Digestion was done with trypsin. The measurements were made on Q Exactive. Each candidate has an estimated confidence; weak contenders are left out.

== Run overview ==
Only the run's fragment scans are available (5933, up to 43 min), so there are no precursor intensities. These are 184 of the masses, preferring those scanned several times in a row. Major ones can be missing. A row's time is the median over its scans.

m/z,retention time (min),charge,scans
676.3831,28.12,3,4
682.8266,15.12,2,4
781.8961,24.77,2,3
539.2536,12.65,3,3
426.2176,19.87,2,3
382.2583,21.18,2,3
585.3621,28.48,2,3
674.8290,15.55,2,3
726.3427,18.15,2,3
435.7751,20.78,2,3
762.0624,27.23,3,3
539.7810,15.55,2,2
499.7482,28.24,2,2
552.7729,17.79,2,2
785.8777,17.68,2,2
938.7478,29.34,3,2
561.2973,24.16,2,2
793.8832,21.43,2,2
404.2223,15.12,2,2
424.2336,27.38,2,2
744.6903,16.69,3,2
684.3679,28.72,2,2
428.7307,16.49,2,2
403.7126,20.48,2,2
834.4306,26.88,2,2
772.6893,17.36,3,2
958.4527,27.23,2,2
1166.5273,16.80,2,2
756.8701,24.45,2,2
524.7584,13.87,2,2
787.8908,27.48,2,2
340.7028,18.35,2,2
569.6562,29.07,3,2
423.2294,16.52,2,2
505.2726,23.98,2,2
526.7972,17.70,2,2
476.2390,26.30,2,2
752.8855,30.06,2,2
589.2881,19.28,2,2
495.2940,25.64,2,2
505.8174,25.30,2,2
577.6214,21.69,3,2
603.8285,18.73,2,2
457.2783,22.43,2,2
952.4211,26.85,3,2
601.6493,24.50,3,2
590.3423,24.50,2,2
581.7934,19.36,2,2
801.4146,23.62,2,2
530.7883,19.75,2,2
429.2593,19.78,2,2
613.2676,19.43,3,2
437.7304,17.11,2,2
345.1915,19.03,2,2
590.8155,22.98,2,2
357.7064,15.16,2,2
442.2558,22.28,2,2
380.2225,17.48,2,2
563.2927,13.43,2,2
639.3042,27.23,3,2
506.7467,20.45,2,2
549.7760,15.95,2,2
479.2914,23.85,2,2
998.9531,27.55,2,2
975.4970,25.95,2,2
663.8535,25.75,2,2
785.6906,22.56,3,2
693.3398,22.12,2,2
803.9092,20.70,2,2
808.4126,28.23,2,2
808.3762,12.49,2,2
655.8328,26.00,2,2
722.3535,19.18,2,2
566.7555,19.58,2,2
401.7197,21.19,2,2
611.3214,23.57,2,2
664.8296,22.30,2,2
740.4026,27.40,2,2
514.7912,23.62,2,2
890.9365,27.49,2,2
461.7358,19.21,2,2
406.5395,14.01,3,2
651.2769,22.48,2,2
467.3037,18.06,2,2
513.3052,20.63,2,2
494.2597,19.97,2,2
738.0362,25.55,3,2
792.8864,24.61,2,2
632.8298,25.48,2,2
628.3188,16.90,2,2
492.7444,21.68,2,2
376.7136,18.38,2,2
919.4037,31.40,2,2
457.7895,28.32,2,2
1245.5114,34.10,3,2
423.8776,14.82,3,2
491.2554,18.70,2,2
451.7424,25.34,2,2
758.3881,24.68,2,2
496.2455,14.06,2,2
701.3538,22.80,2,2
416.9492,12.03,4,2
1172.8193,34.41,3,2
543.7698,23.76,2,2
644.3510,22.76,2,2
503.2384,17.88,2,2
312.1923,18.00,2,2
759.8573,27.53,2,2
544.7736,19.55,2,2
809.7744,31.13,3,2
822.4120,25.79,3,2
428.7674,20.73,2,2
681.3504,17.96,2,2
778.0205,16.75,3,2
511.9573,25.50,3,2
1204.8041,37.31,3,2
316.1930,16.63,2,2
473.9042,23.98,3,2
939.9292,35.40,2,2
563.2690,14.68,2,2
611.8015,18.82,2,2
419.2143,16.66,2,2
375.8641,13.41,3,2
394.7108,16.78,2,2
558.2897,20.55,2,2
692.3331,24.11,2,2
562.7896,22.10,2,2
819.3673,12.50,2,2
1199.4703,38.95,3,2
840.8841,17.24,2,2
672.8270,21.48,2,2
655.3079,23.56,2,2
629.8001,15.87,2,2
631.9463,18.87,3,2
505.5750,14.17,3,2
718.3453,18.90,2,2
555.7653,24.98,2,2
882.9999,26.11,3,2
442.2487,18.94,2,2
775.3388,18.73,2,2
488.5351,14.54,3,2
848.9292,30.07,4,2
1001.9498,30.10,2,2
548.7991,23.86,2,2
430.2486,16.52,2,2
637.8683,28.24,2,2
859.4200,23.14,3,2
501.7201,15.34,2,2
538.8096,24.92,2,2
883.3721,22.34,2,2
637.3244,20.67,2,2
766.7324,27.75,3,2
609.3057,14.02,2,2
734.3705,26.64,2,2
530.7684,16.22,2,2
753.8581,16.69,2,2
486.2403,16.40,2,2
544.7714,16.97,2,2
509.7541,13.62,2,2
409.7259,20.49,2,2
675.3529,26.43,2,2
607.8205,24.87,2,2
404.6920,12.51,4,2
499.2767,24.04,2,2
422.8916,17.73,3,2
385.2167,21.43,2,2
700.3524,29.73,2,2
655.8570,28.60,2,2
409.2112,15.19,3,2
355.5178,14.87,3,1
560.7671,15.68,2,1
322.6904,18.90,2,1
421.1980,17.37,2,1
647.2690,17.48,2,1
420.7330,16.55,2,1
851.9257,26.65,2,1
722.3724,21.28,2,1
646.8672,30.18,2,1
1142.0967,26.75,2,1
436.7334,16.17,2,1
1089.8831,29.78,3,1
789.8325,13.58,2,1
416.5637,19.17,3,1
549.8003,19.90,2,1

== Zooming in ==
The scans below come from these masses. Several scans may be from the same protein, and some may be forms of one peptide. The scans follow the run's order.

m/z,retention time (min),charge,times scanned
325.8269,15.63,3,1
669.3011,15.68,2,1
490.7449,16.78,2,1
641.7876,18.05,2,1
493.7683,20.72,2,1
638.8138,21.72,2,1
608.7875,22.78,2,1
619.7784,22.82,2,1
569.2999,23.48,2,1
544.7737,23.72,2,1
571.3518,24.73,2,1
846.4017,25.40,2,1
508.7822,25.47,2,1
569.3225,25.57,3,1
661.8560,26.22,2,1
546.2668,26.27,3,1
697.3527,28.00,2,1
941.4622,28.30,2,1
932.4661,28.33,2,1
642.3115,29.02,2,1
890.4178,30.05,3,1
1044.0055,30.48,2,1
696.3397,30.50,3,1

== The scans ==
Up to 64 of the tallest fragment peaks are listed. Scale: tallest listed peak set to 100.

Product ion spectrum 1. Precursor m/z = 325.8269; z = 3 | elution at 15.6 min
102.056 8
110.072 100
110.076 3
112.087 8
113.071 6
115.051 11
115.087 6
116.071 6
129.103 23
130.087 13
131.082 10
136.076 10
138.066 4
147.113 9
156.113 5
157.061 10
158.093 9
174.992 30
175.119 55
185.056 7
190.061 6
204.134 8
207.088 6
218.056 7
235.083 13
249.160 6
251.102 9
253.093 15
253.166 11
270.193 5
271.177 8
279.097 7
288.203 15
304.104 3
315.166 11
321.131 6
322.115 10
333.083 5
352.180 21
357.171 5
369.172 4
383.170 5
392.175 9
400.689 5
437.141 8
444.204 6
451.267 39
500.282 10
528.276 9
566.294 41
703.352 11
Possible peptides:
#1 ASNHDYLR | 99%
Ion assignments:
| m/z | ion |
|---|---|
| 110.072 | imm. H |
| 112.087 | imm. R-NH3 |
| 131.082 | a2 |
| 136.076 | imm. Y |
| 158.093 | y1-NH3 |
| 175.119 | y1 |
| 251.102 | int(DY-CO) |
| 253.093 | int(HD) |
| 270.193 | y2-H2O |
| 271.177 | y2-NH3 |
| 279.097 | int(DY) |
| 288.203 | y2 |
| 352.180 | y5++ |
| 400.689 | y6-NH3++ |
| 444.204 | y7-NH3++ |
| 451.267 | y3 |
| 566.294 | y4 |
| 703.352 | y5 |

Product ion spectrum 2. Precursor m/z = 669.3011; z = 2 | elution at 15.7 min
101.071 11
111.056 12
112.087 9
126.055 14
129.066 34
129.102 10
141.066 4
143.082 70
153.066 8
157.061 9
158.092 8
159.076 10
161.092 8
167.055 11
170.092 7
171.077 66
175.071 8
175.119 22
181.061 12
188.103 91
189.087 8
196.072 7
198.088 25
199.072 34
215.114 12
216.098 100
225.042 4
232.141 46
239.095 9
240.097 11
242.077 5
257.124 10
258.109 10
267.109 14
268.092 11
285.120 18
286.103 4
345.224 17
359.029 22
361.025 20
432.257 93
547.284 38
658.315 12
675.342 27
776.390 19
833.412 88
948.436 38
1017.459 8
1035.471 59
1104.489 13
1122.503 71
Possible peptides:
#1 NTSSDGTQDSIGR | 99%
Ion assignments:
| m/z | ion |
|---|---|
| 101.071 | imm. Q |
| 112.087 | imm. R-NH3 |
| 141.066 | int(GT-H2O) |
| 157.061 | int(SS-H2O) |
| 158.092 | y1-NH3 |
| 159.076 | int(GT) |
| 161.092 | int(TS-CO) |
| 171.077 | int(TS-H2O) |
| 175.071 | int(SS) |
| 175.119 | y1 |
| 188.103 | a2 |
| 189.087 | int(TS) |
| 198.088 | b2-H2O |
| 199.072 | b2-NH3 |
| 215.114 | y2-NH3 |
| 216.098 | b2 |
| 232.141 | y2 |
| 285.120 | b3-H2O |
| 286.103 | b3-NH3 |
| 345.224 | y3 |
| 432.257 | y4 |
| 547.284 | y5 |
| 658.315 | y6-NH3 |
| 675.342 | y6 |
| 776.390 | y7 |
| 833.412 | y8 |
| 948.436 | y9 |
| 1017.459 | y10-H2O |
| 1035.471 | y10 |
| 1104.489 | y11-H2O |
| 1122.503 | y11 |

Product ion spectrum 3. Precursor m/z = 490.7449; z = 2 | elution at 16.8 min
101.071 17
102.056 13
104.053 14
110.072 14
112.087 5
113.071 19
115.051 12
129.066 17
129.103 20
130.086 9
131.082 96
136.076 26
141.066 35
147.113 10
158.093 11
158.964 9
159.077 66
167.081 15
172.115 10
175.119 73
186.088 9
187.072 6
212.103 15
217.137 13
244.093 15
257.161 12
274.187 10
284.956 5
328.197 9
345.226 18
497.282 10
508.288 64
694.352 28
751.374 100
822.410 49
Possible peptides:
#1 ASAGGEYAVR | 99%
Ion assignments:
| m/z | ion |
|---|---|
| 101.071 | int(AG-CO) |
| 102.056 | imm. E |
| 112.087 | imm. R-NH3 |
| 115.051 | int(GG) |
| 129.066 | int(AG) |
| 131.082 | a2 |
| 136.076 | imm. Y |
| 141.066 | b2-H2O |
| 158.093 | y1-NH3 |
| 159.077 | b2 |
| 175.119 | y1 |
| 186.088 | int(AGG) |
| 187.072 | int(GE) |
| 212.103 | b3-H2O |
| 244.093 | int(GGE) |
| 257.161 | y2-NH3 |
| 274.187 | y2 |
| 328.197 | y3-NH3 |
| 345.226 | y3 |
| 508.288 | y4 |
| 694.352 | y6 |
| 751.374 | y7 |
| 822.410 | y8 |

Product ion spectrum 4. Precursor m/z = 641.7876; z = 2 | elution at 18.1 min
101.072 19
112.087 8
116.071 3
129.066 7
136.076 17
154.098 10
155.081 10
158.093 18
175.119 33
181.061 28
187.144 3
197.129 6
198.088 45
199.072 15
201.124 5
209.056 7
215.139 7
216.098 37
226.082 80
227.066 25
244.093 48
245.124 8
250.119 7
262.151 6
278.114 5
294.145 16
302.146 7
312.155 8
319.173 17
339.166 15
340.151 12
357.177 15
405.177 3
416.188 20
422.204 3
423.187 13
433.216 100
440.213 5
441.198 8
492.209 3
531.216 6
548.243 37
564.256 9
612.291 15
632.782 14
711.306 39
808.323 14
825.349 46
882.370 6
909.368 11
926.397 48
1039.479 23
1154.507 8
Possible peptides:
#1 QDLTNYDNGSR | 99%
Ion assignments:
| m/z | ion |
|---|---|
| 101.072 | a1 |
| 112.087 | imm. R-NH3 |
| 136.076 | imm. Y |
| 158.093 | y1-NH3 |
| 175.119 | y1 |
| 187.144 | int(LT-CO) |
| 197.129 | int(LT-H2O) |
| 215.139 | int(LT) |
| 216.098 | a2 |
| 226.082 | b2-H2O |
| 227.066 | b2-NH3 |
| 244.093 | b2 |
| 245.124 | y2-NH3 |
| 250.119 | int(NY-CO) |
| 262.151 | y2 |
| 278.114 | int(NY) |
| 302.146 | y3-NH3 |
| 319.173 | y3 |
| 339.166 | b3-H2O |
| 340.151 | b3-NH3 |
| 357.177 | b3 |
| 416.188 | y4-NH3 |
| 433.216 | y4 |
| 440.213 | b4-H2O |
| 441.198 | b4-NH3 |
| 531.216 | y5-NH3 |
| 548.243 | y5 |
| 632.782 | precursor-H2O++ |
| 711.306 | y6 |
| 808.323 | y7-NH3 |
| 825.349 | y7 |
| 909.368 | y8-NH3 |
| 926.397 | y8 |
| 1039.479 | y9 |
| 1154.507 | y10 |

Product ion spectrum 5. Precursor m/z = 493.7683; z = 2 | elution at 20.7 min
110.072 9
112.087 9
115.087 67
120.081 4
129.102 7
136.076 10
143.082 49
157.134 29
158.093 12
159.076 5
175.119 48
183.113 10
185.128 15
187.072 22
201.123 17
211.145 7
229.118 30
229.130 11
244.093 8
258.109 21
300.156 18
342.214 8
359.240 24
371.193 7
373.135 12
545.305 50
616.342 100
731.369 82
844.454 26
Possible peptides:
#1 AALDAGELAR | 99%
Ion assignments:
| m/z | ion |
|---|---|
| 112.087 | imm. R-NH3 |
| 115.087 | a2 |
| 143.082 | b2 |
| 157.134 | int(AL-CO) |
| 158.093 | y1-NH3 |
| 159.076 | int(DA-CO) |
| 175.119 | y1 |
| 185.128 | int(AL) |
| 187.072 | int(DA) |
| 201.123 | int(LD-CO) |
| 229.118 | int(LD) |
| 229.130 | y2-NH3 |
| 244.093 | int(DAG) |
| 258.109 | int(AGE) |
| 300.156 | int(ALD) |
| 342.214 | y3-NH3 |
| 359.240 | y3 |
| 371.193 | b4 |
| 373.135 | int(DAGE) |
| 545.305 | y5 |
| 616.342 | y6 |
| 731.369 | y7 |
| 844.454 | y8 |

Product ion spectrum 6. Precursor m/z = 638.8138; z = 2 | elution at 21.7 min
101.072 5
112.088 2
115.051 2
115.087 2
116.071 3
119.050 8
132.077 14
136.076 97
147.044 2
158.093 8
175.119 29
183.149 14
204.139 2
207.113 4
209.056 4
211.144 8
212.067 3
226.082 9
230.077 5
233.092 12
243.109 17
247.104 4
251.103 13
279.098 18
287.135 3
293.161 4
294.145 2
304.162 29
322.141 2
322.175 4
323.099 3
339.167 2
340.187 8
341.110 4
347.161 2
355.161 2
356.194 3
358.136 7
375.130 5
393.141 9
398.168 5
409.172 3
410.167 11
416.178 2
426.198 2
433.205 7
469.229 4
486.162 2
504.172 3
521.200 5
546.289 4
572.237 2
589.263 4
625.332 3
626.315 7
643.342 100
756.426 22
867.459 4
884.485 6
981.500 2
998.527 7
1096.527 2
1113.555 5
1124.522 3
Possible peptides:
#1 YDNQLPIEER | 99%
Ion assignments:
| m/z | ion |
|---|---|
| 101.072 | imm. Q |
| 112.088 | imm. R-NH3 |
| 136.076 | imm. Y |
| 158.093 | y1-NH3 |
| 175.119 | y1 |
| 183.149 | int(LP-CO) |
| 211.144 | int(LP) |
| 230.077 | int(DN) |
| 243.109 | int(NQ) |
| 251.103 | a2 |
| 279.098 | b2 |
| 287.135 | y2-NH3 |
| 304.162 | y2 |
| 322.175 | y5++ |
| 340.187 | int(PIE) |
| 356.194 | int(NQL) |
| 358.136 | int(DNQ) |
| 375.130 | b3-H2O |
| 393.141 | b3 |
| 416.178 | y3-NH3 |
| 433.205 | y3 |
| 469.229 | int(PIEE) |
| 504.172 | b4-NH3 |
| 521.200 | b4 |
| 546.289 | y4 |
| 625.332 | y5-H2O |
| 626.315 | y5-NH3 |
| 643.342 | y5 |
| 756.426 | y6 |
| 867.459 | y7-NH3 |
| 884.485 | y7 |
| 981.500 | y8-NH3 |
| 998.527 | y8 |
| 1096.527 | y9-NH3 |
| 1113.555 | y9 |

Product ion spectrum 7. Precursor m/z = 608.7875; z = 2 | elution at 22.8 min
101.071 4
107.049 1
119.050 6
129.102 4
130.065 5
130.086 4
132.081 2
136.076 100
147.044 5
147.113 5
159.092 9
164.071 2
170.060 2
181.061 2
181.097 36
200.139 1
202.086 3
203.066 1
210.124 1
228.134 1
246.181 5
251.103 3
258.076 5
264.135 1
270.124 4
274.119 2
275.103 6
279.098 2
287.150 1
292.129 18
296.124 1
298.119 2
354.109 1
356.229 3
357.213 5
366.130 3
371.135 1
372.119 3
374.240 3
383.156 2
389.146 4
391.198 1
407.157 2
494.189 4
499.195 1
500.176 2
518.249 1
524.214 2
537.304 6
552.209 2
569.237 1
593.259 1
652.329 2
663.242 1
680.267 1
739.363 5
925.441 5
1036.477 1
Possible peptides:
#1 YQWSDYQVK | 99%
Ion assignments:
| m/z | ion |
|---|---|
| 101.071 | imm. Q |
| 129.102 | y1-H2O |
| 130.086 | y1-NH3 |
| 136.076 | imm. Y |
| 147.113 | y1 |
| 159.092 | imm. W |
| 200.139 | int(QV-CO) |
| 203.066 | int(SD) |
| 228.134 | int(QV) |
| 246.181 | y2 |
| 251.103 | int(DY-CO) |
| 264.135 | a2 |
| 274.119 | b2-H2O |
| 275.103 | b2-NH3 |
| 279.098 | int(DY) |
| 292.129 | b2 |
| 356.229 | y3-H2O |
| 357.213 | y3-NH3 |
| 366.130 | int(SDY) |
| 371.135 | int(WSD-H2O) |
| 374.240 | y3 |
| 389.146 | int(WSD) |
| 391.198 | int(YQV) |
| 407.157 | int(DYQ) |
| 494.189 | int(SDYQ) |
| 518.249 | y8-H2O++ |
| 537.304 | y4 |
| 552.209 | int(WSDY) |
| 652.329 | y5 |
| 663.242 | b5-NH3 |
| 680.267 | b5 |
| 739.363 | y6 |
| 925.441 | y7 |
| 1036.477 | y8-NH3 |

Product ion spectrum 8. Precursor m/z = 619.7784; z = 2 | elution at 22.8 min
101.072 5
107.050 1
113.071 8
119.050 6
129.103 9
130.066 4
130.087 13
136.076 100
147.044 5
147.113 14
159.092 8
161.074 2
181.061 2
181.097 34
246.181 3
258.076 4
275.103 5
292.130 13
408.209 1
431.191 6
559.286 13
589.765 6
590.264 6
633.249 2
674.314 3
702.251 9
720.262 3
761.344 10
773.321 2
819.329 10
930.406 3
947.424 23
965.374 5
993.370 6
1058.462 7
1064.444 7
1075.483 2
Relative to scan 7, this peptide measures about 21.98 Da heavier. Recurring here: that scan's b2, y1 and y2. Moved by the same mass: that scan's b5 to 702.251, y5 to 674.314, y6 to 761.344, y7 to 947.424.
Possible peptides:
#1 YQWSDYQVK and a sodium ion in place of a proton (+21.982 Da), position not fixed by the fragments | 90%
Ion assignments:
| m/z | ion |
|---|---|
| 101.072 | imm. Q |
| 129.103 | y1-H2O |
| 130.087 | y1-NH3 |
| 136.076 | imm. Y |
| 147.113 | y1 |
| 159.092 | imm. W |
| 246.181 | y2 |
| 275.103 | b2-NH3 |
| 292.130 | b2 |
| 674.314 | y5 |
| 702.251 | b5 |
| 761.344 | y6 |
| 930.406 | y7-NH3 |
| 947.424 | y7 |
| 965.374 | a7 |
| 993.370 | b7 |
| 1058.462 | y8-NH3 |
| 1075.483 | y8 |

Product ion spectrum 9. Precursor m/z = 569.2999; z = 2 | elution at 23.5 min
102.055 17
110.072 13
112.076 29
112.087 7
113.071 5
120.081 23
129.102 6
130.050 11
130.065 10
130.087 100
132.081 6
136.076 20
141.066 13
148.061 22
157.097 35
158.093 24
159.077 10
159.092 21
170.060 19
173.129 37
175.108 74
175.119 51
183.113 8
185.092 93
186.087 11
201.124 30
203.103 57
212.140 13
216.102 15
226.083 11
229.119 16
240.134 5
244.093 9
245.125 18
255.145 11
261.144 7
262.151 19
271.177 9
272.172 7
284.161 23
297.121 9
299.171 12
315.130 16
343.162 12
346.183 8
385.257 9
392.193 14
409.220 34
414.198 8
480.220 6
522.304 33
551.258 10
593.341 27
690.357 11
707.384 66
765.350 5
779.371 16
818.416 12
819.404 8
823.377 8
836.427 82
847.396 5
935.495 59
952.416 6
Possible peptides:
#1 TTVENALFSR | 99%
Ion assignments:
| m/z | ion |
|---|---|
| 102.055 | imm. E |
| 112.087 | imm. R-NH3 |
| 120.081 | imm. F |
| 158.093 | y1-NH3 |
| 173.129 | int(TV-CO) |
| 175.108 | a2 |
| 175.119 | y1 |
| 183.113 | int(TV-H2O) |
| 185.092 | b2-H2O |
| 186.087 | int(NA) |
| 201.124 | int(TV) |
| 203.103 | b2 |
| 226.083 | int(EN-H2O) |
| 229.119 | int(VE) |
| 244.093 | int(EN) |
| 245.125 | y2-NH3 |
| 262.151 | y2 |
| 284.161 | b3-H2O |
| 297.121 | int(ENA-H2O) |
| 299.171 | int(NAL) |
| 315.130 | int(ENA) |
| 343.162 | int(VEN) |
| 392.193 | y3-NH3 |
| 409.220 | y3 |
| 414.198 | int(VENA) |
| 522.304 | y4 |
| 593.341 | y5 |
| 690.357 | y6-NH3 |
| 707.384 | y6 |
| 818.416 | y7-H2O |
| 819.404 | y7-NH3 |
| 836.427 | y7 |
| 935.495 | y8 |

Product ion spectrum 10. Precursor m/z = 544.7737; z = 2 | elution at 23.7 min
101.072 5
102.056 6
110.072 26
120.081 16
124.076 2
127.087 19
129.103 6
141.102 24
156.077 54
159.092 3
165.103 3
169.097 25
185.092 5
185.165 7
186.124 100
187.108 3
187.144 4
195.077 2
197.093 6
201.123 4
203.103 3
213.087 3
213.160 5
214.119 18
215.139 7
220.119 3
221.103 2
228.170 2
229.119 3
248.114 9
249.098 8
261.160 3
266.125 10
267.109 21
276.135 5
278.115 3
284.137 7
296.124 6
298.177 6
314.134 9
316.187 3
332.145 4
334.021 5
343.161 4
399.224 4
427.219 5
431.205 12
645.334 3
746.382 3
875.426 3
Possible peptides:
#1 NVETTLFQH | 99%
Ion assignments:
| m/z | ion |
|---|---|
| 101.072 | imm. Q |
| 102.056 | imm. E |
| 110.072 | imm. H |
| 120.081 | imm. F |
| 156.077 | y1 |
| 185.092 | int(TT-H2O) |
| 186.124 | a2 |
| 187.144 | int(TL-CO) |
| 197.093 | b2-NH3 |
| 201.123 | int(VE-CO) |
| 203.103 | int(TT) |
| 214.119 | b2 |
| 215.139 | int(TL) |
| 229.119 | int(VE) |
| 261.160 | int(LF) |
| 266.125 | y2-H2O |
| 267.109 | y2-NH3 |
| 276.135 | int(FQ) |
| 284.137 | y2 |
| 298.177 | int(TTL-H2O) |
| 314.134 | int(ETT-H2O) |
| 316.187 | int(TTL) |
| 332.145 | int(ETT) |
| 343.161 | b3 |
| 431.205 | y3 |
| 645.334 | y5 |
| 746.382 | y6 |
| 875.426 | y7 |

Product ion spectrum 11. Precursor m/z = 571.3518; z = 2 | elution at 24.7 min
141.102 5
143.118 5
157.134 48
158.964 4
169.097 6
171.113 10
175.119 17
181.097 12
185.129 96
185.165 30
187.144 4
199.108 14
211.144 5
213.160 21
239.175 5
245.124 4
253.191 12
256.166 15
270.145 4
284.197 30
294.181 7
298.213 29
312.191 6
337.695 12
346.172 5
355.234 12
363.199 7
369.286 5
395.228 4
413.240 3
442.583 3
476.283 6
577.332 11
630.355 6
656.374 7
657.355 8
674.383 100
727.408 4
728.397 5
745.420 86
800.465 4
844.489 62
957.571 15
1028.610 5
Possible peptides:
#1 LAIVAPTLTSR | 99%
Ion assignments:
| m/z | ion |
|---|---|
| 141.102 | int(AP-CO) |
| 143.118 | int(VA-CO) |
| 157.134 | a2 |
| 169.097 | int(AP) |
| 171.113 | int(VA) |
| 175.119 | y1 |
| 181.097 | int(PT-H2O) |
| 185.129 | b2 |
| 185.165 | int(IV-CO) |
| 199.108 | int(PT) |
| 213.160 | int(IV) |
| 245.124 | y2-NH3 |
| 270.145 | int(APT) |
| 284.197 | int(AIV) |
| 294.181 | int(PTL-H2O) |
| 298.213 | b3 |
| 312.191 | int(PTL) |
| 337.695 | y6++ |
| 346.172 | y3-NH3 |
| 355.234 | int(AIVA) |
| 363.199 | y3 |
| 413.240 | int(PTLT) |
| 476.283 | y4 |
| 577.332 | y5 |
| 656.374 | y6-H2O |
| 657.355 | y6-NH3 |
| 674.383 | y6 |
| 727.408 | y7-H2O |
| 728.397 | y7-NH3 |
| 745.420 | y7 |
| 844.489 | y8 |
| 957.571 | y9 |
| 1028.610 | y10 |

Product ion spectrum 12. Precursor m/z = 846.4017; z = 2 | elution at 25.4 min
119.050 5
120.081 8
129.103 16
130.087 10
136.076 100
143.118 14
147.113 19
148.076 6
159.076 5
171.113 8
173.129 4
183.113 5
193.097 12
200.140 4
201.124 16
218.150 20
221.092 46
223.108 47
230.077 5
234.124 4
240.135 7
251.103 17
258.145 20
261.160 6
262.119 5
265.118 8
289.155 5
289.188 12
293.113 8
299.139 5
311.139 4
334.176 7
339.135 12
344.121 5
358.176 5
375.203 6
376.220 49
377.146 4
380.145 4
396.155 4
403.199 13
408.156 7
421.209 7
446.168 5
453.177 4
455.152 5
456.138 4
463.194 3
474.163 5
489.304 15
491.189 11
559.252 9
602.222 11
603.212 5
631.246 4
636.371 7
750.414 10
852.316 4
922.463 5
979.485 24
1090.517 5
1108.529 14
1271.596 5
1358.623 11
Possible peptides:
#1 YGISYEGGDNFISAAK | 99%
Ion assignments:
| m/z | ion |
|---|---|
| 120.081 | imm. F |
| 129.103 | y1-H2O |
| 130.087 | y1-NH3 |
| 136.076 | imm. Y |
| 143.118 | int(GI-CO) |
| 147.113 | y1 |
| 159.076 | int(SA) |
| 171.113 | int(GI) |
| 193.097 | a2 |
| 200.140 | y2-H2O |
| 201.124 | y2-NH3 |
| 218.150 | y2 |
| 221.092 | b2 |
| 223.108 | int(SY-CO) |
| 230.077 | int(DN) |
| 234.124 | int(NF-CO) |
| 240.135 | int(GIS-H2O) |
| 251.103 | int(SY) |
| 258.145 | int(GIS) |
| 261.160 | int(FI) |
| 262.119 | int(NF) |
| 265.118 | int(YE-CO) |
| 289.188 | y3 |
| 293.113 | int(YE) |
| 334.176 | b3 |
| 344.121 | int(GGDN) |
| 375.203 | int(NFI) |
| 376.220 | y4 |
| 377.146 | int(DNF) |
| 380.145 | int(SYE) |
| 403.199 | b4-H2O |
| 421.209 | b4 |
| 489.304 | y5 |
| 636.371 | y6 |
| 750.414 | y7 |
| 922.463 | y9 |
| 979.485 | y10 |
| 1090.517 | y11-H2O |
| 1108.529 | y11 |
| 1271.596 | y12 |
| 1358.623 | y13 |

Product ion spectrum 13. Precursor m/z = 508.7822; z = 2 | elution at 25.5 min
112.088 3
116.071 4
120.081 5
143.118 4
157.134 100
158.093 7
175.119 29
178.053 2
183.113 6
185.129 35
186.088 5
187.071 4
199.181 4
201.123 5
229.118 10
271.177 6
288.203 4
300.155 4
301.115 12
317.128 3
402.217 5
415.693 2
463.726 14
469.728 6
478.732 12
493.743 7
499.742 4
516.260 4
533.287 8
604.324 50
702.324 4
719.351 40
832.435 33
Possible peptides:
#1 ALLDANMLR | 99%
Ion assignments:
| m/z | ion |
|---|---|
| 112.088 | imm. R-NH3 |
| 157.134 | a2 |
| 158.093 | y1-NH3 |
| 175.119 | y1 |
| 185.129 | b2 |
| 186.088 | int(AN) |
| 187.071 | int(DA) |
| 201.123 | int(LD-CO) |
| 229.118 | int(LD) |
| 271.177 | y2-NH3 |
| 288.203 | y2 |
| 300.155 | int(LDA) |
| 301.115 | int(DAN) |
| 317.128 | int(ANM) |
| 402.217 | y3-NH3 |
| 516.260 | y4-NH3 |
| 533.287 | y4 |
| 604.324 | y5 |
| 702.324 | y6-NH3 |
| 719.351 | y6 |
| 832.435 | y7 |

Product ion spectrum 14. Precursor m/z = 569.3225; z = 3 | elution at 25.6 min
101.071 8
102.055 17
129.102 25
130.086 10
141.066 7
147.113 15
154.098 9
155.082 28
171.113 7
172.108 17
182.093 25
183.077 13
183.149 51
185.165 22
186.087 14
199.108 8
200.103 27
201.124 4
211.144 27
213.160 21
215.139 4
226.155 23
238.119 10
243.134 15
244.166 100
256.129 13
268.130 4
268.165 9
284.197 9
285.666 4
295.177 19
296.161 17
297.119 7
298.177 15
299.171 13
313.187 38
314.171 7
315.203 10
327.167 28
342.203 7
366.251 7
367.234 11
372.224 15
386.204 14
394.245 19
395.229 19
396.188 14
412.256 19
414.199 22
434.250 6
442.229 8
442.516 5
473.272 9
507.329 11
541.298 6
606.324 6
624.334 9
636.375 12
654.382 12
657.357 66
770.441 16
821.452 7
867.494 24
Possible peptides:
#1 QAIVLEANPLSPTGAPK | 99%
Ion assignments:
| m/z | ion |
|---|---|
| 101.071 | a1 |
| 102.055 | imm. E |
| 129.102 | y1-H2O |
| 130.086 | y1-NH3 |
| 147.113 | y1 |
| 171.113 | int(PT-CO) |
| 172.108 | a2 |
| 182.093 | b2-H2O |
| 183.077 | b2-NH3 |
| 183.149 | int(PL-CO) |
| 185.165 | int(IV-CO) |
| 186.087 | int(AN) |
| 199.108 | int(PT) |
| 200.103 | b2 |
| 201.124 | int(LS) |
| 211.144 | int(PL) |
| 213.160 | int(IV) |
| 215.139 | int(LE-CO) |
| 226.155 | y2-H2O |
| 238.119 | int(PTG-H2O) |
| 243.134 | int(LE) |
| 244.166 | y2 |
| 256.129 | int(PTG) |
| 284.197 | int(AIV) |
| 285.666 | y6++ |
| 295.177 | b3-H2O |
| 296.161 | b3-NH3 |
| 298.177 | y3-NH3 |
| 313.187 | b3 |
| 314.171 | int(LEA) |
| 315.203 | y3 |
| 327.167 | int(PTGA) |
| 342.203 | int(VLE) |
| 372.224 | y4 |
| 394.245 | b4-H2O |
| 395.229 | b4-NH3 |
| 412.256 | b4 |
| 434.250 | y9++ |
| 473.272 | y5 |
| 507.329 | b5-H2O |
| 636.375 | b6-H2O |
| 654.382 | b6 |
| 657.357 | y7 |
| 770.441 | y8 |
| 821.452 | b8-H2O |
| 867.494 | y9 |

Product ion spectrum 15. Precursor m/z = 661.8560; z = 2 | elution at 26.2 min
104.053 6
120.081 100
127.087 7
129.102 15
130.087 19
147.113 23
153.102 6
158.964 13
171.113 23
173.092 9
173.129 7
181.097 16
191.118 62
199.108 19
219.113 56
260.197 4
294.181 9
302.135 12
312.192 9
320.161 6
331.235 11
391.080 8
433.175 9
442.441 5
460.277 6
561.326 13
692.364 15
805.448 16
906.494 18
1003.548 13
Possible peptides:
#1 FATPTLMTEAIK | 99%
Ion assignments:
| m/z | ion |
|---|---|
| 104.053 | imm. M |
| 120.081 | imm. F |
| 129.102 | y1-H2O |
| 130.087 | y1-NH3 |
| 147.113 | y1 |
| 171.113 | int(TP-CO) |
| 173.092 | int(AT) |
| 181.097 | int(TP-H2O) |
| 191.118 | a2 |
| 199.108 | int(TP) |
| 219.113 | b2 |
| 260.197 | y2 |
| 294.181 | int(PTL-H2O) |
| 302.135 | int(TEA) |
| 312.192 | int(PTL) |
| 320.161 | b3 |
| 331.235 | y3 |
| 433.175 | int(MTEA) |
| 460.277 | y4 |
| 561.326 | y5 |
| 692.364 | y6 |
| 805.448 | y7 |
| 906.494 | y8 |
| 1003.548 | y9 |

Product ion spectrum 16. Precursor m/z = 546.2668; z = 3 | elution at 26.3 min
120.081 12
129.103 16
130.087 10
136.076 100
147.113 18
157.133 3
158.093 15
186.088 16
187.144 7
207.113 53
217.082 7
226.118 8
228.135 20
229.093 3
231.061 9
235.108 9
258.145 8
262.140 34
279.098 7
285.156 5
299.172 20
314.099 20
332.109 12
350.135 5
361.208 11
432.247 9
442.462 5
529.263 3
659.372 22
Possible peptides:
#1 AYDDTLNNALNAVDK | 99%
Ion assignments:
| m/z | ion |
|---|---|
| 129.103 | y1-H2O |
| 130.087 | y1-NH3 |
| 136.076 | imm. Y |
| 147.113 | y1 |
| 158.093 | int(NA-CO) |
| 186.088 | int(NA) |
| 207.113 | a2 |
| 217.082 | int(DT) |
| 228.135 | int(LN) |
| 229.093 | int(NN) |
| 231.061 | int(DD) |
| 235.108 | b2 |
| 262.140 | y2 |
| 279.098 | int(YD) |
| 285.156 | int(NAV) |
| 299.172 | int(NAL) |
| 314.099 | int(DDT-H2O) |
| 332.109 | int(DDT) |
| 350.135 | b3 |
| 361.208 | y3 |
| 432.247 | y4 |
| 529.263 | y5-NH3 |
| 659.372 | y6 |

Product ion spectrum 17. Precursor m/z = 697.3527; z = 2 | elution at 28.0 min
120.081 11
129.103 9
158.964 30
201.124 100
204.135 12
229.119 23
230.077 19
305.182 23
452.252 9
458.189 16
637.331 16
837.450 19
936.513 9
Possible peptides:
#1 DLNDVSLANFTGK | 99%
Ion assignments:
| m/z | ion |
|---|---|
| 120.081 | imm. F |
| 129.103 | y1-H2O |
| 201.124 | a2 |
| 204.135 | y2 |
| 229.119 | b2 |
| 230.077 | int(ND) |
| 305.182 | y3 |
| 452.252 | y4 |
| 458.189 | b4 |
| 637.331 | y6 |
| 837.450 | y8 |
| 936.513 | y9 |

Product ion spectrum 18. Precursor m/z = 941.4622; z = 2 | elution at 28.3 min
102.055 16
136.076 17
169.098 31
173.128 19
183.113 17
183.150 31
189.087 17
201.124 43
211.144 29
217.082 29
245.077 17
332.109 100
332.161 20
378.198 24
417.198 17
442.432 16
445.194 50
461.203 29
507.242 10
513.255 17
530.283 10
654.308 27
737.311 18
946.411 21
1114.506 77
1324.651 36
Possible peptides:
#1 LSEDLPLPAYEFESSGK | 99%
Ion assignments:
| m/z | ion |
|---|---|
| 102.055 | imm. E |
| 136.076 | imm. Y |
| 169.098 | int(PA) |
| 173.128 | a2 |
| 183.113 | b2-H2O |
| 183.150 | int(LP-CO) |
| 189.087 | int(SE-CO) |
| 201.124 | b2 |
| 211.144 | int(LP) |
| 217.082 | int(SE) |
| 245.077 | int(ED) |
| 332.109 | int(SED) |
| 332.161 | int(PAY) |
| 378.198 | y4 |
| 417.198 | a4 |
| 445.194 | b4 |
| 461.203 | int(PAYE) |
| 507.242 | y5 |
| 654.308 | y6 |
| 737.311 | int(PAYEFE) |
| 946.411 | y8 |
| 1114.506 | y10 |
| 1324.651 | y12 |

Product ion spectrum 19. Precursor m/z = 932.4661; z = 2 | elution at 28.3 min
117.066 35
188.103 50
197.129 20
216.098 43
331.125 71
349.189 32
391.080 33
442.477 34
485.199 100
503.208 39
Possible peptides:
#1 (cam)-SADATLLSSDAPVMVMAK | 40%
#2 anything else | 60%
Ion assignments:
| m/z | ion |
|---|---|
| 117.066 | a1 |
| 188.103 | a2 |
| 197.129 | int(PV) |
| 216.098 | b2 |
| 331.125 | b3 |
| 349.189 | y3 |
| 485.199 | b5-H2O |
| 503.208 | b5 |

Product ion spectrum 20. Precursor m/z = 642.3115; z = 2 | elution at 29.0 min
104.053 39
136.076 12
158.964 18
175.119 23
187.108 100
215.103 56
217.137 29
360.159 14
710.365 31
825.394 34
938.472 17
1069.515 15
Possible peptides:
#1 DVMIDLVC(cam)YR | 99%
Ion assignments:
| m/z | ion |
|---|---|
| 104.053 | imm. M |
| 136.076 | imm. Y |
| 175.119 | y1 |
| 187.108 | a2 |
| 215.103 | b2 |
| 360.159 | int(MID) |
| 710.365 | y5 |
| 825.394 | y6 |
| 938.472 | y7 |
| 1069.515 | y8 |

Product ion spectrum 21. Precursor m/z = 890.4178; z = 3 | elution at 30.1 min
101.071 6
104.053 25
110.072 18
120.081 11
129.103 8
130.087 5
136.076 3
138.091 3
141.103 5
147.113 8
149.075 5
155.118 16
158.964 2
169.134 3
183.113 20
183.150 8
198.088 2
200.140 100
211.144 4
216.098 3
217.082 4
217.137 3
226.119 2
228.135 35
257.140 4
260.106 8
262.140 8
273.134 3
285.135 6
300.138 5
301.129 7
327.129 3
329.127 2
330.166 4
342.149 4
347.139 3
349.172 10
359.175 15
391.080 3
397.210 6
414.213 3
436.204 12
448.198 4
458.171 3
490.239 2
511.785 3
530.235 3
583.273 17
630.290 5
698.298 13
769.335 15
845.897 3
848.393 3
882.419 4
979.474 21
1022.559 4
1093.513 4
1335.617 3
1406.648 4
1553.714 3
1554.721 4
Possible peptides:
#1 NLMQSEIYHFAQNNPLADFSSDK | 99%
Ion assignments:
| m/z | ion |
|---|---|
| 101.071 | imm. Q |
| 104.053 | imm. M |
| 110.072 | imm. H |
| 120.081 | imm. F |
| 129.103 | y1-H2O |
| 130.087 | y1-NH3 |
| 136.076 | imm. Y |
| 147.113 | y1 |
| 183.150 | int(PL-CO) |
| 198.088 | int(QS-H2O) |
| 200.140 | a2 |
| 211.144 | int(PL) |
| 216.098 | int(QS) |
| 217.082 | int(SE) |
| 228.135 | b2 |
| 257.140 | int(HF-CO) |
| 260.106 | int(MQ) |
| 262.140 | y2 |
| 273.134 | int(YH-CO) |
| 285.135 | int(HF) |
| 301.129 | int(YH) |
| 329.127 | int(MQS-H2O) |
| 330.166 | int(SEI) |
| 342.149 | b3-NH3 |
| 347.139 | int(MQS) |
| 349.172 | y3 |
| 359.175 | b3 |
| 397.210 | int(PLAD) |
| 414.213 | int(IYH) |
| 436.204 | y4 |
| 448.198 | int(YHF) |
| 490.239 | y9++ |
| 583.273 | y5 |
| 698.298 | y6 |
| 769.335 | y7 |
| 882.419 | y8 |
| 1093.513 | y10 |
| 1335.617 | y12 |
| 1406.648 | y13 |
| 1553.714 | y14 |
| 1554.721 | y14 isotope |

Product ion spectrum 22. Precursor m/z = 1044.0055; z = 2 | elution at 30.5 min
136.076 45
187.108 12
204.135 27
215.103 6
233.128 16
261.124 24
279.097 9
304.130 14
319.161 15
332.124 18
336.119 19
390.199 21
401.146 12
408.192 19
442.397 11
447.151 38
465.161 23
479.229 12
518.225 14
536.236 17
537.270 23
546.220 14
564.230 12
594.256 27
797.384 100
Possible peptides:
#1 EGYDVILDANTVPYFADGK | 90%
Ion assignments:
| m/z | ion |
|---|---|
| 136.076 | imm. Y |
| 187.108 | y2-NH3 |
| 204.135 | y2 |
| 215.103 | int(DV) |
| 233.128 | int(PY-CO) |
| 261.124 | int(PY) |
| 279.097 | int(YD) |
| 319.161 | y3 |
| 332.124 | b3-H2O |
| 336.119 | int(GYD) |
| 390.199 | y4 |
| 408.192 | int(PYF) |
| 447.151 | b4-H2O |
| 465.161 | b4 |
| 479.229 | int(PYFA) |
| 536.236 | a5 |
| 537.270 | y5 |
| 546.220 | b5-H2O |
| 564.230 | b5 |
| 594.256 | int(PYFAD) |
| 797.384 | y7 |

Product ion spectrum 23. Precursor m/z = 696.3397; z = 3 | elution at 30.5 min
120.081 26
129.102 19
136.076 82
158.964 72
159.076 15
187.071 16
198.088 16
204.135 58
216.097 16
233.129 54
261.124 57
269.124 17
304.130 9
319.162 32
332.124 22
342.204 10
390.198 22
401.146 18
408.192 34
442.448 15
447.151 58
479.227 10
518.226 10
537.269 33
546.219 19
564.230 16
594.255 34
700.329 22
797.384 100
Same neutral mass as scan 22, in a different charge state and at about the same time. The peaks in common include that scan's b5, y2, y3, y4, y5 and y7.
Possible peptides:
#1 EGYDVILDANTVPYFADGK | 90%
Ion assignments:
| m/z | ion |
|---|---|
| 120.081 | imm. F |
| 129.102 | y1-H2O |
| 136.076 | imm. Y |
| 159.076 | a2 |
| 187.071 | b2 |
| 198.088 | int(NT-H2O) |
| 204.135 | y2 |
| 216.097 | int(NT) |
| 233.129 | int(PY-CO) |
| 261.124 | int(PY) |
| 319.162 | y3 |
| 332.124 | b3-H2O |
| 342.204 | int(ILD) |
| 390.198 | y4 |
| 408.192 | int(PYF) |
| 447.151 | b4-H2O |
| 479.227 | int(PYFA) |
| 537.269 | y5 |
| 546.219 | b5-H2O |
| 564.230 | b5 |
| 594.255 | int(PYFAD) |
| 700.329 | y6 |
| 797.384 | y7 |

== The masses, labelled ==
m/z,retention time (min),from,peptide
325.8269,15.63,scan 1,ASNHDYLR
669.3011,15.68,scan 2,NTSSDGTQDSIGR
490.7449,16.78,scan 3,ASAGGEYAVR
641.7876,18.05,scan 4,QDLTNYDNGSR
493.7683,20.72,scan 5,AALDAGELAR
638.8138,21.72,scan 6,YDNQLPIEER
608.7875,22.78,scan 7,YQWSDYQVK
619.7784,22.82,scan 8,YQWSDYQVK with a sodium ion in place of a proton (+21.982 Da); the site is not settled
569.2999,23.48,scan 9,TTVENALFSR
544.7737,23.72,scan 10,NVETTLFQH
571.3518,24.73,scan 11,LAIVAPTLTSR
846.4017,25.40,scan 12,YGISYEGGDNFISAAK
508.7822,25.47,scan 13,ALLDANMLR
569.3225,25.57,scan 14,QAIVLEANPLSPTGAPK
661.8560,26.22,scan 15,FATPTLMTEAIK
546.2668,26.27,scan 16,AYDDTLNNALNAVDK
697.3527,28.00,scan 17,DLNDVSLANFTGK
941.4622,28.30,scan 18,LSEDLPLPAYEFESSGK
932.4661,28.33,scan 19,(cam)-SADATLLSSDAPVMVMAK (only a guess)
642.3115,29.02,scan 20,DVMIDLVC(cam)YR
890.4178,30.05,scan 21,NLMQSEIYHFAQNNPLADFSSDK
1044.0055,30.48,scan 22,EGYDVILDANTVPYFADGK
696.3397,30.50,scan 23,EGYDVILDANTVPYFADGK